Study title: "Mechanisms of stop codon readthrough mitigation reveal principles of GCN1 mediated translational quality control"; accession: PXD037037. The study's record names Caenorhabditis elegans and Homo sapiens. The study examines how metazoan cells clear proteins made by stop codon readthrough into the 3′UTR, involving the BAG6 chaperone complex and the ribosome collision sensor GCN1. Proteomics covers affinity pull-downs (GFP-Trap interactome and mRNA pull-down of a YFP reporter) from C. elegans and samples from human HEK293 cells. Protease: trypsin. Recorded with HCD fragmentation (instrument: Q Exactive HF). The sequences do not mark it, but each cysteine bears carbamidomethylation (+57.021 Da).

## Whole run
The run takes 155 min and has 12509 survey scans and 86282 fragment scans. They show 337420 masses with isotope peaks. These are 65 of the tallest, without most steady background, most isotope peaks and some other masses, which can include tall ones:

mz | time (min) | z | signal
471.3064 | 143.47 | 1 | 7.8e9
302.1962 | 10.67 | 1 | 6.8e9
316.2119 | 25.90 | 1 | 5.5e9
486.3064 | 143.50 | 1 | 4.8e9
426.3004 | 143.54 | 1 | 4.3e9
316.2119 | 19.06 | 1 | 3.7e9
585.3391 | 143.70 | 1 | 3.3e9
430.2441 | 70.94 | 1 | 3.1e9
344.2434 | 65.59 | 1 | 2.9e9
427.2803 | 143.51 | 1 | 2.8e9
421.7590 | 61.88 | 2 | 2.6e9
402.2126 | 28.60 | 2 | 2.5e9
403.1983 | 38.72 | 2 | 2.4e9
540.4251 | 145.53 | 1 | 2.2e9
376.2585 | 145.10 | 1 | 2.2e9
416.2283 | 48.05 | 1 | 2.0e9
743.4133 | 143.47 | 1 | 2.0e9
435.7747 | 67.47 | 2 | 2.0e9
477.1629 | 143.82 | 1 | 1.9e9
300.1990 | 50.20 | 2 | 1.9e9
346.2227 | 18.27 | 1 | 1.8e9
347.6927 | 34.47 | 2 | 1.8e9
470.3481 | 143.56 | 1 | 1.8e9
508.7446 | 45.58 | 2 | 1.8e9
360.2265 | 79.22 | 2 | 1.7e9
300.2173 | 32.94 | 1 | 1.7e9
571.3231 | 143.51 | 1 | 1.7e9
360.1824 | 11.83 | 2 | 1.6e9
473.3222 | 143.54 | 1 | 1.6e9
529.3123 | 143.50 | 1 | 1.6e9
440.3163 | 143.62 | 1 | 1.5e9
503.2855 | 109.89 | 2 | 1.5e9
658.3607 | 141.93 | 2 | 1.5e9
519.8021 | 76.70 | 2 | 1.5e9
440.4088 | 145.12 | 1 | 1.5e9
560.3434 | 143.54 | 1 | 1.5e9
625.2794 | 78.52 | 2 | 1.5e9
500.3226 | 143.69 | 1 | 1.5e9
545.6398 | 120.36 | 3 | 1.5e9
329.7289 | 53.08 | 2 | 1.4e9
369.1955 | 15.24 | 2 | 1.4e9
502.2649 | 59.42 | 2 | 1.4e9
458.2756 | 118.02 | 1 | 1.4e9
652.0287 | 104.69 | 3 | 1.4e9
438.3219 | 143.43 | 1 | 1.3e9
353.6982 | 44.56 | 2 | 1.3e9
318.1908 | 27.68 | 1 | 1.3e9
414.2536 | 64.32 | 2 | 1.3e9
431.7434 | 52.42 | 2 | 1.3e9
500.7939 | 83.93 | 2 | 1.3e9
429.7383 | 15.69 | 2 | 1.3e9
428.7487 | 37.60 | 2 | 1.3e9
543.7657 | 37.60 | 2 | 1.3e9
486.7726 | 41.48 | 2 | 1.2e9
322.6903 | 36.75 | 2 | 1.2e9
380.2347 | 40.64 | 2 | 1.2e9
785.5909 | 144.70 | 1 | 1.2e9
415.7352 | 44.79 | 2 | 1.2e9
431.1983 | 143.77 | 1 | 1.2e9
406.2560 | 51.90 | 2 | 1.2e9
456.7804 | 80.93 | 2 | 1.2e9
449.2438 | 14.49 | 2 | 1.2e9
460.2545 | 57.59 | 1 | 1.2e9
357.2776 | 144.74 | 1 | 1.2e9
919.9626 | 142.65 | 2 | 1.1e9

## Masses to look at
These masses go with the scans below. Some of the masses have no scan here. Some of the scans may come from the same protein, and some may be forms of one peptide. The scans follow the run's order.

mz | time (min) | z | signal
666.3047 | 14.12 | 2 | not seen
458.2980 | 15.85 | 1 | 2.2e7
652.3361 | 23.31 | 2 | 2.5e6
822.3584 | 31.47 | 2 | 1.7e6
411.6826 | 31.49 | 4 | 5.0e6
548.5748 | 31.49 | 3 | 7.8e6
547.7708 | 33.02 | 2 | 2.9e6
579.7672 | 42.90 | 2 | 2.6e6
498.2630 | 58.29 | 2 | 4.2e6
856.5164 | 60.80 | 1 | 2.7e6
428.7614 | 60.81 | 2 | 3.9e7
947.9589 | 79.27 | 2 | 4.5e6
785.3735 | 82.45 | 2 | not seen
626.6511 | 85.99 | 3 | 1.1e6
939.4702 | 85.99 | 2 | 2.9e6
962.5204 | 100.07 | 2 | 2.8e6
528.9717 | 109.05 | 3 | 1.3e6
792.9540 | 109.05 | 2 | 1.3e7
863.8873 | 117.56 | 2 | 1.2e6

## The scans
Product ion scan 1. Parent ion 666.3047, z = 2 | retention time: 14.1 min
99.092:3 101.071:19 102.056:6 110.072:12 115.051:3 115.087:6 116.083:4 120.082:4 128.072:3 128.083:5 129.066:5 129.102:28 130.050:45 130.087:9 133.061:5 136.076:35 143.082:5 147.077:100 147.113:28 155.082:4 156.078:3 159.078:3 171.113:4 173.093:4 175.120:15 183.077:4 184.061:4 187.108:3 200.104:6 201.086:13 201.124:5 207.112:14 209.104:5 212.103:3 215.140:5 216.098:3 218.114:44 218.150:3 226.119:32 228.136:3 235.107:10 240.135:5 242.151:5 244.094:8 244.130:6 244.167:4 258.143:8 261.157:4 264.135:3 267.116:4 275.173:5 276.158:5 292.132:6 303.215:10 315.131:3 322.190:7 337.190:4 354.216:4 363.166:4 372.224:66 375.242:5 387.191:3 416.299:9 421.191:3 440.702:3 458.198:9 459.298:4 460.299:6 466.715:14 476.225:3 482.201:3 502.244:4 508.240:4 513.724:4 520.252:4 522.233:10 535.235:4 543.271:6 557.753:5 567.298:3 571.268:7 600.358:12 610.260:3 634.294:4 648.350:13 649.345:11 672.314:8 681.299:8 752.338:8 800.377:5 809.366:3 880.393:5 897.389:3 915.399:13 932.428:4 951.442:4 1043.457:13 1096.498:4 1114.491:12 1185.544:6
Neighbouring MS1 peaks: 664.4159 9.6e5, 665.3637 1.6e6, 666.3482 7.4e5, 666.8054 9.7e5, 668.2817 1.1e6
Sequences that fit:
1. YAQAHTQDQAAQ, probability 99%
From: Nose resistant-to-fluoxetine protein N-terminal domain-containing protein (ndg-4, G5EF61)
Peak labels: 101.071 (Imm-Q), 110.072 (Imm-H), 115.087 (int. AA-28), 129.066 (y1-18), 130.050 (y1-17), 136.076 (Imm-Y), 143.082 (int. AA), 147.077 (y1), 200.104 (y2-18), 201.086 (y2-17), 207.112 (a2), 209.104 (int. AH), 216.098 (int. QD-28), 218.114 (y2), 235.107 (b2), 244.094 (int. QD), 315.131 (int. DQA), 363.166 (b3), 440.702 (y8-18^2), 458.198 (b8^2), 476.225 (y9-18^2), 482.201 (int. HTQD), 513.724 (b9-17^2), 522.233 (b9^2), 543.271 (a5), 557.753 (b10^2), 571.268 (b5), 672.314 (b6), 800.377 (b7), 880.393 (y8-18), 897.389 (b8-18), 915.399 (b8), 951.442 (y9-18), 1043.457 (b9), 1096.498 (b10-18), 1114.491 (b10), 1185.544 (b11)

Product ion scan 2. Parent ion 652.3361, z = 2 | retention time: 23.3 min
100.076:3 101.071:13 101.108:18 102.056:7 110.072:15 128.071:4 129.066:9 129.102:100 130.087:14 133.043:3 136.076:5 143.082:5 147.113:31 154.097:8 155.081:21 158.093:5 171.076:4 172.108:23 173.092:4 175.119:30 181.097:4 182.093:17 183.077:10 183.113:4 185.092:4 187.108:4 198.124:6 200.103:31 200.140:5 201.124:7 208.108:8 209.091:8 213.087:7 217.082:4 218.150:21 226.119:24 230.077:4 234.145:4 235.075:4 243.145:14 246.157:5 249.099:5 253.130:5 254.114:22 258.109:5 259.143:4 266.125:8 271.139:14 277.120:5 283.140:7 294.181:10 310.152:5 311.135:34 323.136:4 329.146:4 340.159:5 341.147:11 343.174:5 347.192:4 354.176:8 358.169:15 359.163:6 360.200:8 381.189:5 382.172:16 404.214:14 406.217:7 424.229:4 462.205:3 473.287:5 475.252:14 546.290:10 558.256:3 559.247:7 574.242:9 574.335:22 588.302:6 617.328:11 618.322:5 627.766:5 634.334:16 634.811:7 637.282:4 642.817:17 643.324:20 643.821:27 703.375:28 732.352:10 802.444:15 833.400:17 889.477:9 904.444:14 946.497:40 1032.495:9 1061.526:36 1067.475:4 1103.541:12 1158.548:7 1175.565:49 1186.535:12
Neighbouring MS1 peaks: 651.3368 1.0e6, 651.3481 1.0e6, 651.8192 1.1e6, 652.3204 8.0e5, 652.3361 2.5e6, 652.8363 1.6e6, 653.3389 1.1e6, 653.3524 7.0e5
Sequences that fit:
1. KNDGSVETINAR, probability 99%
From: Dihydrolipoyl dehydrogenase, mitochondrial (dld-1, O17953)
Peak labels: 101.108 (a1), 102.056 (Imm-E), 158.093 (y1-17), 175.119 (y1), 226.119 (b2-17), 243.145 (b2), 246.157 (y2), 340.159 (b3-18), 341.147 (b3-17), 343.174 (y3-17), 358.169 (b3), 360.200 (y3), 473.287 (y4), 574.335 (y5), 643.324 (p-18^2), 643.821 (p-17^2), 703.375 (y6), 802.444 (y7), 889.477 (y8), 946.497 (y9), 1061.526 (y10), 1158.548 (y11-17), 1175.565 (y11)

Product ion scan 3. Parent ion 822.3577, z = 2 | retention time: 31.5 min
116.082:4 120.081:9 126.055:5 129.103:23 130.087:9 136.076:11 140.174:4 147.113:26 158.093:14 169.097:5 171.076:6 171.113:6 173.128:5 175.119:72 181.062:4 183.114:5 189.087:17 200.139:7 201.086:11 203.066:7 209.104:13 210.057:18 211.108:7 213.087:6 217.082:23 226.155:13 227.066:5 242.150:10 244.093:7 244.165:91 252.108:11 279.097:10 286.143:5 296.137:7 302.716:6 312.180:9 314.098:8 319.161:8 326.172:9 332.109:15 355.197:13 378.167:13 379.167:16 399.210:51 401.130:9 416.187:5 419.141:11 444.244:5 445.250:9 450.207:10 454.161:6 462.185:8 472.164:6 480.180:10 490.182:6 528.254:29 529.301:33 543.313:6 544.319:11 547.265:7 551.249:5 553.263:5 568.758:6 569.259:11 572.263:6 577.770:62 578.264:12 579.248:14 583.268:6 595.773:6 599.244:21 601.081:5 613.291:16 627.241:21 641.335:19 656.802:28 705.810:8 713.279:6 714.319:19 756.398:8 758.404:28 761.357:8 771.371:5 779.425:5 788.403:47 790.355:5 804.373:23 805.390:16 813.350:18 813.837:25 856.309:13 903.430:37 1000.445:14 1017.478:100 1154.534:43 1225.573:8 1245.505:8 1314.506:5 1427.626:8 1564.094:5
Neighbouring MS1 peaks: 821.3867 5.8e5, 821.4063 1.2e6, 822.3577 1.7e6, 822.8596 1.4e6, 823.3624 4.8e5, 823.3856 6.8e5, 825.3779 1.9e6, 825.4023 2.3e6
Sequences that fit:
1. SEDSAHNDFIESHR, probability 99%
From: FERM domain-containing protein (frm-4, H2KYZ7)
Peak labels: 120.081 (Imm-F), 158.093 (y1-17), 175.119 (y1), 189.087 (a2), 203.066 (int. DS), 209.104 (int. AH), 217.082 (b2), 252.108 (int. HN), 296.137 (int. SAH), 312.180 (y2), 314.098 (b3-18), 332.109 (b3), 399.210 (y3), 401.130 (b4-18), 419.141 (b4), 462.185 (a5), 472.164 (b5-18), 490.182 (b5), 528.254 (y4), 568.758 (y9-18^2), 569.259 (y9-17^2), 577.770 (y9^2), 599.244 (a6), 613.291 (y10^2), 627.241 (b6), 641.335 (y5), 656.802 (y11^2), 705.810 (y12-17^2), 714.319 (y12^2), 771.371 (y6-17), 788.403 (y6), 813.350 (p-18^2), 813.837 (p-17^2), 856.309 (b8), 903.430 (y7), 1000.445 (y8-17), 1017.478 (y8), 1154.534 (y9), 1225.573 (y10), 1245.505 (b11), 1314.506 (b12-18), 1427.626 (y12)

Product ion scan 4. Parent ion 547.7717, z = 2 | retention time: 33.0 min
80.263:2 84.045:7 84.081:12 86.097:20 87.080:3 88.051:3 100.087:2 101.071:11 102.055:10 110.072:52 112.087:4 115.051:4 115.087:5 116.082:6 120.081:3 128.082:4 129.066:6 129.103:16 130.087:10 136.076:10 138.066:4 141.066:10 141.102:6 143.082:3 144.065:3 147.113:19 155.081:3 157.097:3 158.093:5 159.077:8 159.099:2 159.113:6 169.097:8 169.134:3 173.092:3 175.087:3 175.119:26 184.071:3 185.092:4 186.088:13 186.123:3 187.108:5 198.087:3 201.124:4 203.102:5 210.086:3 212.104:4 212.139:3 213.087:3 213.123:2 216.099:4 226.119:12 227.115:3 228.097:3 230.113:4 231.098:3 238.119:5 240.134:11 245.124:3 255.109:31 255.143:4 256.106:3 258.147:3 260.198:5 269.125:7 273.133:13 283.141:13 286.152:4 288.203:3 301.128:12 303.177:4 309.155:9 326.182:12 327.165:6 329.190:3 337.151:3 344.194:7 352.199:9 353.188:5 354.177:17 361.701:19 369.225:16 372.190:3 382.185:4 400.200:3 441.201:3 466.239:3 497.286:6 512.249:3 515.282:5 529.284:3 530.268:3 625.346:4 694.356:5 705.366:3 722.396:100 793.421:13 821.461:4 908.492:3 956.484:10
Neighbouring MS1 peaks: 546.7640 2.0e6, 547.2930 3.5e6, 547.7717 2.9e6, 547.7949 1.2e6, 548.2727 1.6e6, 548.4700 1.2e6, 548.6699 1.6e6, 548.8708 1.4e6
Sequences that fit:
1. HYVVEQYR with an M+1 precursor, probability 55%
2. something unlisted, probability 45%
From: FERM domain-containing protein (frm-4, H2KYZ7), if the peptide is right
Peak labels: 84.045 (Imm-E-18), 101.071 (Imm-Q), 102.055 (Imm-E), 110.072 (Imm-H), 112.087 (Imm-R-17), 136.076 (Imm-Y), 158.093 (y1-17), 175.119 (y1), 273.133 (a2), 301.128 (b2), 382.185 (b3-18), 400.200 (b3), 466.239 (y3), 694.356 (y5), 793.421 (y6), 956.484 (y7)

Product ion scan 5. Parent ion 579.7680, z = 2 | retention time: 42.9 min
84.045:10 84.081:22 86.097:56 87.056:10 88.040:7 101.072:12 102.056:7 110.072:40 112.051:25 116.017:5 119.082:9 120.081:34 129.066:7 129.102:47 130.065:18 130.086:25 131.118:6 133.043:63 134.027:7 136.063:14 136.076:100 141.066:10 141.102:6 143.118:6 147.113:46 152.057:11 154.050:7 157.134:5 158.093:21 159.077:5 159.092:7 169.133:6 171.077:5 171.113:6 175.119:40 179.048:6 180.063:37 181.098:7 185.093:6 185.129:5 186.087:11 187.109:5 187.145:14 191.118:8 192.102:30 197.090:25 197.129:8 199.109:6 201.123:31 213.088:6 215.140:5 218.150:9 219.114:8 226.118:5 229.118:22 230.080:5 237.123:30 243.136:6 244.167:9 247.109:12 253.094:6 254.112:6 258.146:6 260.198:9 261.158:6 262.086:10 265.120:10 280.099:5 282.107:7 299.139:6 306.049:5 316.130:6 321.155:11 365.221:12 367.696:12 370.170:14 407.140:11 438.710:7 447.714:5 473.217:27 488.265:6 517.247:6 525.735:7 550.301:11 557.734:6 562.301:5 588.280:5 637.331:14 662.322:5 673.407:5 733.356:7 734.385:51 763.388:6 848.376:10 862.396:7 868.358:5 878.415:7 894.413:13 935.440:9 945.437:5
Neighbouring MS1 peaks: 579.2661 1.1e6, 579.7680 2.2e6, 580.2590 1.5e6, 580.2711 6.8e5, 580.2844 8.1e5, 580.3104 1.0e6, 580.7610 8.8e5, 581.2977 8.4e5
Sequences that fit:
1. YTCPSGQFAK, probability 99%
From: FERM domain-containing protein (frm-4, H2KYZ7)
Peak labels: 84.045 (Imm-Q-17), 84.081 (Imm-K-17), 101.072 (Imm-Q), 120.081 (Imm-F), 129.102 (y1-18), 130.086 (y1-17), 133.043 (Imm-C(cam)), 136.076 (Imm-Y), 147.113 (y1), 201.123 (y2-17), 218.150 (y2), 237.123 (a2), 247.109 (b2-18), 265.120 (b2), 365.221 (y3), 367.696 (y7^2), 370.170 (int. PSGQ), 407.140 (b3-18), 438.710 (y8-18^2), 447.714 (y8^2), 550.301 (y5), 588.280 (int. PSGQFA), 637.331 (y6), 734.385 (y7), 894.413 (y8)

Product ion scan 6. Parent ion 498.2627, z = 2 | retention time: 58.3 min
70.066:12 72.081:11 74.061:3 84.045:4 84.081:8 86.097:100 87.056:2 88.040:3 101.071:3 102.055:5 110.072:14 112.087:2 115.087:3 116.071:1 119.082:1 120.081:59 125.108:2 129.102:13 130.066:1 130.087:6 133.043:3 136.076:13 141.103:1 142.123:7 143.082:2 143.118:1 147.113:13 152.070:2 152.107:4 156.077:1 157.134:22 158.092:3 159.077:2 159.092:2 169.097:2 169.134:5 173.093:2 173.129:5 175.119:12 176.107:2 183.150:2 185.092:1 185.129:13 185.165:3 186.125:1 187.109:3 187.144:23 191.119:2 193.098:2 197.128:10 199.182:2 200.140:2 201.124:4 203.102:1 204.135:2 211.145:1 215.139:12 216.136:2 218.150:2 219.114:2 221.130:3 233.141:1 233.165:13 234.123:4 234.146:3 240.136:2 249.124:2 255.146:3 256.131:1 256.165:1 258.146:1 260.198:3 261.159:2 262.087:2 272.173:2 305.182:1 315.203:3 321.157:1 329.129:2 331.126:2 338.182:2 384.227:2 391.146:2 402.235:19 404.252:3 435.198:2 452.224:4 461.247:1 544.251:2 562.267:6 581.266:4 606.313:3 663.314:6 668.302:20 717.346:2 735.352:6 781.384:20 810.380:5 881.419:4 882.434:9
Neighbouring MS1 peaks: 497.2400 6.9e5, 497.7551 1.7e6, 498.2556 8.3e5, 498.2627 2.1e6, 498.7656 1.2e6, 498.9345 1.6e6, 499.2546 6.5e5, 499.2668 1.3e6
Sequences that fit:
1. LTLSENYR, probability 99%
From: FERM domain-containing protein (frm-4, H2KYZ7)
Peak labels: 74.061 (Imm-T), 84.045 (Imm-E-18), 86.097 (Imm-L/I), 87.056 (Imm-N), 102.055 (Imm-E), 112.087 (Imm-R-17), 136.076 (Imm-Y), 158.092 (y1-17), 175.119 (y1), 187.144 (a2), 197.128 (b2-18), 215.139 (b2), 321.157 (y2-17), 331.126 (int. SEN), 338.182 (y2), 435.198 (y3-17), 452.224 (y3), 581.266 (y4), 668.302 (y5), 781.384 (y6), 882.434 (y7)

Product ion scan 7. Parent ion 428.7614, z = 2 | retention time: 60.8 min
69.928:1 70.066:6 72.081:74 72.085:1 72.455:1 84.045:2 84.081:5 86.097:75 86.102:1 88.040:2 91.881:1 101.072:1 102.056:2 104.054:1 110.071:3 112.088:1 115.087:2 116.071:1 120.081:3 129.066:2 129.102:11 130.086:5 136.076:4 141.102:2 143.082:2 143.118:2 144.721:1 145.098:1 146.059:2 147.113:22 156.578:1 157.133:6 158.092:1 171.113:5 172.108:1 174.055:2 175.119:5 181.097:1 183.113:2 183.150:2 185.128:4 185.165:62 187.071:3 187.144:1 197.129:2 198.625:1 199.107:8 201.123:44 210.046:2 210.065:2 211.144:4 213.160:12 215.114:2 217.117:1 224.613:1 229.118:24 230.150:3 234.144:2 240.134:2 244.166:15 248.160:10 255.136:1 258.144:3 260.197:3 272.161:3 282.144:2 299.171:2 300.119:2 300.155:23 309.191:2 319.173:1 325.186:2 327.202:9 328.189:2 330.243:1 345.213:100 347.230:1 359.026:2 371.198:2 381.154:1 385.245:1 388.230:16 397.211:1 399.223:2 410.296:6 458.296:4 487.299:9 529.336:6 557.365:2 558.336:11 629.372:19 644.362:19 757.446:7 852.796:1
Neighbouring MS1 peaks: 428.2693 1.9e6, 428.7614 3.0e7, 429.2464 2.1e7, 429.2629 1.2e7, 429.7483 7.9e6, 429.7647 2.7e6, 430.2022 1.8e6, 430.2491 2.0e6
Sequences that fit:
1. VLDAIPTK, probability 99%
From: Putative 1-acyl-sn-glycerol-3-phosphate acyltransferase acl-2 (acl-2, Q22267)
Peak labels: 70.066 (Imm-P), 72.081 (Imm-V), 84.081 (Imm-K-17), 86.097 (Imm-L/I), 88.040 (Imm-D), 129.102 (y1-18), 130.086 (y1-17), 147.113 (y1), 157.133 (int. AI-28), 171.113 (int. PT-28), 181.097 (int. PT-18), 183.150 (int. IP-28), 185.128 (int. AI), 185.165 (a2), 187.071 (int. DA), 199.107 (int. PT), 201.123 (int. LD-28), 211.144 (int. IP), 213.160 (b2), 229.118 (int. LD), 230.150 (y2-18), 248.160 (y2), 300.155 (int. LDA), 327.202 (y3-18), 328.189 (b3), 345.213 (y3), 397.211 (int. DAIP), 399.223 (b4), 458.296 (y4), 529.336 (y5), 644.362 (y6), 757.446 (y7)

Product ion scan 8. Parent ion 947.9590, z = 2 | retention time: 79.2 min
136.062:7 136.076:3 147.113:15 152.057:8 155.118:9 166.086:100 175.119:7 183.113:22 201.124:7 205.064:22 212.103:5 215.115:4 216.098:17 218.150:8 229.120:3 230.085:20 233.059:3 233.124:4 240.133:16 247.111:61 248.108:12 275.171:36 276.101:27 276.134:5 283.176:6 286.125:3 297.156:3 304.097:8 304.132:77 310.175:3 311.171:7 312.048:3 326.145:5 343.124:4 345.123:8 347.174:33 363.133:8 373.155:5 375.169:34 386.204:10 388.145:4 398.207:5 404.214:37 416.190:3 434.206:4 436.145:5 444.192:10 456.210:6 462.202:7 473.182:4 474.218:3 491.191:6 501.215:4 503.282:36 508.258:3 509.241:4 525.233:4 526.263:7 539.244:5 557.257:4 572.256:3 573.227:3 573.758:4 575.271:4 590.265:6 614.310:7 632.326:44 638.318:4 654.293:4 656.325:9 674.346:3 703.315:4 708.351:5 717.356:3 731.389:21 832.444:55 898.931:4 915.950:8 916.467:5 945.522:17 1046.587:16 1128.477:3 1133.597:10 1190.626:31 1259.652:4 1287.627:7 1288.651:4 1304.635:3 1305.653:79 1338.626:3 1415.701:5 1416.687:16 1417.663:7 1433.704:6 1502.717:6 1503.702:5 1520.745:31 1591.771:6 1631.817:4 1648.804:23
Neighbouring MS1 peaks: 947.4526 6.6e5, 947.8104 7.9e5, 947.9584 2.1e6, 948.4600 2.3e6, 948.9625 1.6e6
Sequences that fit:
1. VM[Oxidation]GASQN[Deamidated]GSTITVEVEGAK, probability 99%
From: Dihydrolipoyl dehydrogenase, mitochondrial (dld-1, O17953)
Peak labels: 147.113 (y1), 183.113 (b2-64), 201.124 (y2-17), 205.064 (int. M[Oxidation]G), 216.098 (int. SQ), 218.150 (y2), 229.120 (int. VE), 240.133 (b3-64), 247.111 (b2), 275.171 (y3), 276.101 (int. M[Oxidation]GA), 276.134 (a3), 286.125 (b3-18), 304.132 (b3), 311.171 (b4-64), 347.174 (a4), 363.133 (int. M[Oxidation]GAS), 375.169 (b4), 386.204 (y4-18), 388.145 (int. SQN[Deamidated]G), 398.207 (b5-64), 404.214 (y4), 434.206 (a5), 444.192 (b5-18), 462.202 (b5), 503.282 (y5), 526.263 (b6-64), 572.256 (b6-18), 573.227 (b6-17), 590.265 (b6), 614.310 (y6-18), 632.326 (y6), 708.351 (y14-18^2), 717.356 (y14^2), 731.389 (y7), 832.444 (y8), 945.522 (y9), 1133.597 (y11), 1190.626 (y12), 1305.653 (y13), 1415.701 (y14-18), 1416.687 (y14-17), 1433.704 (y14), 1502.717 (y15-18), 1503.702 (y15-17), 1520.745 (y15), 1591.771 (y16), 1648.804 (y17)

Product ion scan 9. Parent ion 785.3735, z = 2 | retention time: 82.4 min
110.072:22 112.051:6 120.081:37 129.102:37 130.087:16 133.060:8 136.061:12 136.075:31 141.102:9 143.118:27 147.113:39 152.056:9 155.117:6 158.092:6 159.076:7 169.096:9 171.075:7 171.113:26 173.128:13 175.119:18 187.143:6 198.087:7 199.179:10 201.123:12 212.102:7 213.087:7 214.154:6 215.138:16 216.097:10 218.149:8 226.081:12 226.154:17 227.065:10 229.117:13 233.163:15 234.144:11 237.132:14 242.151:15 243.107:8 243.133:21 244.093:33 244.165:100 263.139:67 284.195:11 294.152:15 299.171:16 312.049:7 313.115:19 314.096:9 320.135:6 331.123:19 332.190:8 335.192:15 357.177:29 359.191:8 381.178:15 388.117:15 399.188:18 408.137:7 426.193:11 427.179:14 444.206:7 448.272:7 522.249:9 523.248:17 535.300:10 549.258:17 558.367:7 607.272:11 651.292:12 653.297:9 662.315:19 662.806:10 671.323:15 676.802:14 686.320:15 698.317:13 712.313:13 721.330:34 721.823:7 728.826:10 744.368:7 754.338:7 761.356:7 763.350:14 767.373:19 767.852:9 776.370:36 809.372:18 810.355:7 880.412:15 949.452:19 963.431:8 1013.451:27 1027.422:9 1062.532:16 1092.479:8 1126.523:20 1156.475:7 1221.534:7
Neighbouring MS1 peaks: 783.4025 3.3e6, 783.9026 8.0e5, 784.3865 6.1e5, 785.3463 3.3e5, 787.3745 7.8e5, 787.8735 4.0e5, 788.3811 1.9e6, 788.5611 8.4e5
Sequences that fit:
1. QDSILSM[Oxidation]DESLTSK, probability 99%
From: FERM domain-containing protein (frm-4, H2KYZ7)
Peak labels: 129.102 (y1-18), 130.087 (y1-17), 147.113 (y1), 216.097 (a2), 226.081 (b2-18), 227.065 (b2-17), 234.144 (y2), 244.093 (b2), 313.115 (b3-18), 314.096 (b3-17), 331.123 (b3), 335.192 (y3), 381.178 (y7-18^2), 426.193 (b4-18), 427.179 (b4-17), 444.206 (b4), 448.272 (y4), 535.300 (y5), 721.330 (y13^2), 761.356 (y7-18), 776.370 (p-18^2), 1013.451 (y9), 1062.532 (y10-64), 1126.523 (y10)

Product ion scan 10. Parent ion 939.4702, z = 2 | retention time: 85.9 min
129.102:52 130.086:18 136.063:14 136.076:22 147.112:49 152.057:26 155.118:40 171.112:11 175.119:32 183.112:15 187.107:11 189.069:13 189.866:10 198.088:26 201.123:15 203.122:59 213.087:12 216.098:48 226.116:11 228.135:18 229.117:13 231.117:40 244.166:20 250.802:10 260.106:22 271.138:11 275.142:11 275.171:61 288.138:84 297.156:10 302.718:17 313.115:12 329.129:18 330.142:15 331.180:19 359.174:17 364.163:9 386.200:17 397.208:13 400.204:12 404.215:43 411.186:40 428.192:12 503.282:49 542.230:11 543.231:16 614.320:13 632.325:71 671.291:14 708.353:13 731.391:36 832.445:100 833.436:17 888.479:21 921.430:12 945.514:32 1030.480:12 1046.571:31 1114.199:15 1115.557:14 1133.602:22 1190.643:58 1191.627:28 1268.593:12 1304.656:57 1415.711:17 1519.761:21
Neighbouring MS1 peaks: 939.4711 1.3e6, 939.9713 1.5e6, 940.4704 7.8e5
Compared with scan 8, this peptide measures about 16.98 Da lighter. The peaks in common include scan 8's y3, y4, y5, y6, y7, y8, y9 and y11.
Sequences that fit:
1. VMGASQNGSTITVEVEGAK, probability 99%
From: Dihydrolipoyl dehydrogenase, mitochondrial (dld-1, O17953)
Peak labels: 129.102 (y1-18), 130.086 (y1-17), 147.112 (y1), 189.069 (int. MG), 198.088 (int. SQ-18), 201.123 (y2-17), 203.122 (a2), 216.098 (int. SQ), 229.117 (int. VE), 231.117 (b2), 260.106 (int. MGA), 275.171 (y3), 288.138 (b3), 330.142 (int. SQN), 331.180 (a4), 359.174 (b4), 386.200 (y4-18), 404.215 (y4), 428.192 (b5-18), 503.282 (y5), 614.320 (y6-18), 632.325 (y6), 708.353 (y14-17^2), 731.391 (y7), 832.445 (y8), 945.514 (y9), 1046.571 (y10), 1133.602 (y11), 1304.656 (y13), 1415.711 (y14-17), 1519.761 (y15)

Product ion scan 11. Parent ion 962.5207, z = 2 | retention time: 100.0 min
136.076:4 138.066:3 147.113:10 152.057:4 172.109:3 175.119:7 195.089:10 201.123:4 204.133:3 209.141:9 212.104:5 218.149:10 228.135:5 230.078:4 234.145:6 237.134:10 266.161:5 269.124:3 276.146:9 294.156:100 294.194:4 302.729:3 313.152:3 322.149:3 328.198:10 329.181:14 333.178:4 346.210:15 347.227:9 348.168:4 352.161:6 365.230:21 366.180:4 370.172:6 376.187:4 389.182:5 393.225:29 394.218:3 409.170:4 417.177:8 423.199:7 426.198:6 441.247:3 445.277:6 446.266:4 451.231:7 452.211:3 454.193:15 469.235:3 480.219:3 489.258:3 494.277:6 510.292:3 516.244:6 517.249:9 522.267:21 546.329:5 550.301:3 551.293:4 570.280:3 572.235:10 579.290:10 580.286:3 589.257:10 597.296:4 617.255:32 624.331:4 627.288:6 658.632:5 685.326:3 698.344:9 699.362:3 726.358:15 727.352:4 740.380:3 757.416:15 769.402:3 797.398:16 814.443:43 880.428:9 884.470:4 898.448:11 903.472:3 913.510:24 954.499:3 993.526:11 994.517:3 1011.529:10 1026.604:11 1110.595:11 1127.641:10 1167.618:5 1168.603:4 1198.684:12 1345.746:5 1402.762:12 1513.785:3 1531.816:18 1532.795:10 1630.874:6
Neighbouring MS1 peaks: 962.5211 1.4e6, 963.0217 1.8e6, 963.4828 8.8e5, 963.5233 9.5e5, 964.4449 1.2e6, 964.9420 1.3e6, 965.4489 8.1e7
Sequences that fit:
1. VGHVEGFATIVGPNTVQAK, probability 99%
From: Dihydrolipoyl dehydrogenase, mitochondrial (dld-1, O17953)
Peak labels: 147.113 (y1), 195.089 (int. GH), 201.123 (y2-17), 209.141 (int. HV-28), 212.104 (int. PN), 218.149 (y2), 228.135 (int. VQ), 237.134 (int. HV), 266.161 (a3), 269.124 (int. GPN), 276.146 (b3-18), 294.156 (b3), 313.152 (int. PNT), 328.198 (y3-18), 329.181 (y3-17), 346.210 (y3), 348.168 (int. HVE-18), 365.230 (a4), 366.180 (int. HVE), 370.172 (int. GPNT), 393.225 (b4), 423.199 (int. GHVE), 445.277 (y4), 522.267 (b5), 546.329 (y5), 551.293 (a6), 579.290 (b6), 726.358 (b7), 740.380 (b15^2), 757.416 (y7), 769.402 (a8), 797.398 (b8), 814.443 (y8), 880.428 (b9-18), 884.470 (y17^2), 898.448 (b9), 913.510 (y9), 993.526 (b10-18), 1011.529 (b10), 1026.604 (y10), 1110.595 (b11), 1127.641 (y11), 1167.618 (b12), 1198.684 (y12), 1345.746 (y13), 1402.762 (y14), 1513.785 (y15-18), 1531.816 (y15), 1630.874 (y16)

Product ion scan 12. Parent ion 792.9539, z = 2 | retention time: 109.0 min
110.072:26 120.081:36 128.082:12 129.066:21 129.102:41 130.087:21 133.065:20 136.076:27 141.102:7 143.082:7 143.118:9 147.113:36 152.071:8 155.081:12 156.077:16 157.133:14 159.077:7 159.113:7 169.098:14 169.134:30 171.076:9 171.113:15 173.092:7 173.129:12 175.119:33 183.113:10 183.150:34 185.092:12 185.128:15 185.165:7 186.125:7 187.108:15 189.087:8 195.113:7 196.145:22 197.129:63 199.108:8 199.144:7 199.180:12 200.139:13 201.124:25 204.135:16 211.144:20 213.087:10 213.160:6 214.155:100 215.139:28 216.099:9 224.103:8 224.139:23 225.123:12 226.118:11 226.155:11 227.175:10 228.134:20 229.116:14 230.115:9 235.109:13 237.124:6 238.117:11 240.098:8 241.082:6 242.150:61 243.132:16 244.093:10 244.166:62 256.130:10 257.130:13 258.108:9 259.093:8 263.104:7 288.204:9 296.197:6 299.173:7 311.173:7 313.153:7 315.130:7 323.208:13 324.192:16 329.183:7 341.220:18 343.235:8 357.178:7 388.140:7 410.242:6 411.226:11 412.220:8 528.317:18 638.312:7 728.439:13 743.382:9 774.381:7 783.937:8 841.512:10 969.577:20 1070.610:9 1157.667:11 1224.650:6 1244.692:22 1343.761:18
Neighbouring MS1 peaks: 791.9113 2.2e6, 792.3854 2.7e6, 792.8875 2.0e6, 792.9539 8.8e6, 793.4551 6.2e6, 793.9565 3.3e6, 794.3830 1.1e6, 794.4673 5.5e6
Sequences that fit:
1. QIVSSTGALSLGQVPK, probability 99%
From: Dihydrolipoyl dehydrogenase, mitochondrial (dld-1, O17953)
Peak labels: 129.102 (y1-18), 130.087 (y1-17), 147.113 (y1), 214.155 (a2), 224.139 (b2-18), 225.123 (b2-17), 226.155 (y2-18), 230.115 (int. TGA), 242.150 (b2), 244.166 (y2), 299.173 (int. LGQ), 323.208 (b3-18), 324.192 (b3-17), 329.183 (int. GALS), 341.220 (b3), 343.235 (y3), 410.242 (b4-18), 411.226 (b4-17), 528.317 (y5), 728.439 (y7), 783.937 (p-18^2), 841.512 (y8), 969.577 (y10), 1070.610 (y11), 1157.667 (y12), 1224.650 (b13-18), 1244.692 (y13), 1343.761 (y14)

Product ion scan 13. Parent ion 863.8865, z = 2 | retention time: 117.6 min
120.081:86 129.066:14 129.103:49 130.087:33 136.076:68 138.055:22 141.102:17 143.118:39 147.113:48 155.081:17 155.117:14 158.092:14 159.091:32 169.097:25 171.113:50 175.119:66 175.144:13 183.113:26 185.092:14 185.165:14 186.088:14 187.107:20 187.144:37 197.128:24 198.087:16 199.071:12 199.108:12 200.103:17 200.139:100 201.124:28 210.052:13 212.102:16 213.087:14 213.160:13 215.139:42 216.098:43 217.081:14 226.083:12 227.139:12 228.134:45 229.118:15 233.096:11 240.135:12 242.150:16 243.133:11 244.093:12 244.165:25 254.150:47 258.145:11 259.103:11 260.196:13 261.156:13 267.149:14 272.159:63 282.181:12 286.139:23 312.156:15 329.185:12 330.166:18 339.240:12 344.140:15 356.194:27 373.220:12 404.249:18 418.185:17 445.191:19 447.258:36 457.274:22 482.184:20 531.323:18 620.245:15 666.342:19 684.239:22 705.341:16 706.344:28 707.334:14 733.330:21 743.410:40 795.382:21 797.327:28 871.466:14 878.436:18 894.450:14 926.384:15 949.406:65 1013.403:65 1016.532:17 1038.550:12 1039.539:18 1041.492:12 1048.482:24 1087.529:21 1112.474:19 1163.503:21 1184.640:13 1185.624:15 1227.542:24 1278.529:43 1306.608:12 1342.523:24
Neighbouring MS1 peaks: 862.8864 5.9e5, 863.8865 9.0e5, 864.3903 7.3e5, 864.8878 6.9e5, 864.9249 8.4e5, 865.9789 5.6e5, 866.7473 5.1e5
Sequences that fit:
1. GLTLDDVSELSDM[Oxidation]CR, probability 99%
From: Putative 1-acyl-sn-glycerol-3-phosphate acyltransferase acl-2 (acl-2, Q22267)
Peak labels: 143.118 (a2), 158.092 (y1-17), 171.113 (b2), 175.119 (y1), 244.165 (a3), 254.150 (b3-18), 272.159 (b3), 312.156 (int. TLD-18), 330.166 (int. TLD), 418.185 (y3-64), 445.191 (int. TLDD), 482.184 (y3), 620.245 (y5-64), 684.239 (y5), 733.330 (y6-64), 797.327 (y6), 926.384 (y7), 949.406 (y8-64), 1013.403 (y8), 1112.474 (y9), 1163.503 (y10-64), 1278.529 (y11-64), 1342.523 (y11)

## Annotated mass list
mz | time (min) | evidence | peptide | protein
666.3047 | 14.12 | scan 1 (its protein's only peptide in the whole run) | YAQAHTQDQAAQ | ndg-4 (rests on one peptide)
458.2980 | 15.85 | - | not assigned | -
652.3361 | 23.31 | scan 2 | KNDGSVETINAR | dld-1
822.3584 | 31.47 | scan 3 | SEDSAHNDFIESHR | frm-4
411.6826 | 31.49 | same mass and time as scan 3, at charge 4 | SEDSAHNDFIESHR | frm-4
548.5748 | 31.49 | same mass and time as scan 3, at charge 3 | SEDSAHNDFIESHR | frm-4
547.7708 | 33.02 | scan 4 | HYVVEQYR with an M+1 precursor (uncertain) | frm-4, if the peptide is right
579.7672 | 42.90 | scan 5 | YTCPSGQFAK | frm-4
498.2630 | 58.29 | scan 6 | LTLSENYR | frm-4
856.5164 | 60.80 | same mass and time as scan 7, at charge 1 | VLDAIPTK | acl-2
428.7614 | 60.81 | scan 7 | VLDAIPTK | acl-2
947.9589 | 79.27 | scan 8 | VM[Oxidation]GASQN[Deamidated]GSTITVEVEGAK | dld-1
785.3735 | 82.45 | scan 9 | QDSILSM[Oxidation]DESLTSK | frm-4
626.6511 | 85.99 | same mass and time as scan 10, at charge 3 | VMGASQNGSTITVEVEGAK | dld-1
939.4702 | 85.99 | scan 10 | VMGASQNGSTITVEVEGAK | dld-1
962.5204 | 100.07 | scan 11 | VGHVEGFATIVGPNTVQAK | dld-1
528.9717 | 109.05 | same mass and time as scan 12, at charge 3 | QIVSSTGALSLGQVPK | dld-1
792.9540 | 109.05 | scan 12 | QIVSSTGALSLGQVPK | dld-1
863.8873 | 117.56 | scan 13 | GLTLDDVSELSDM[Oxidation]CR | acl-2

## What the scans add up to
- Scans 2, 8, 10, 11 and 12: 4 peptides of Dihydrolipoyl dehydrogenase, mitochondrial (dld-1, O17953). These scans cover residues 133-163, 185-200 and 264-282 of its 495 residues.
- Scans 3, 5, 6 and 9: 4 peptides of FERM domain-containing protein (frm-4, H2KYZ7). These scans cover residues 280-287, 324-333, 586-599 and 630-643 of its 672 residues. Scan 4 may belong here too.
- Scans 7 and 13: 2 peptides of Putative 1-acyl-sn-glycerol-3-phosphate acyltransferase acl-2 (acl-2, Q22267). These scans cover residues 228-250 of its 282 residues.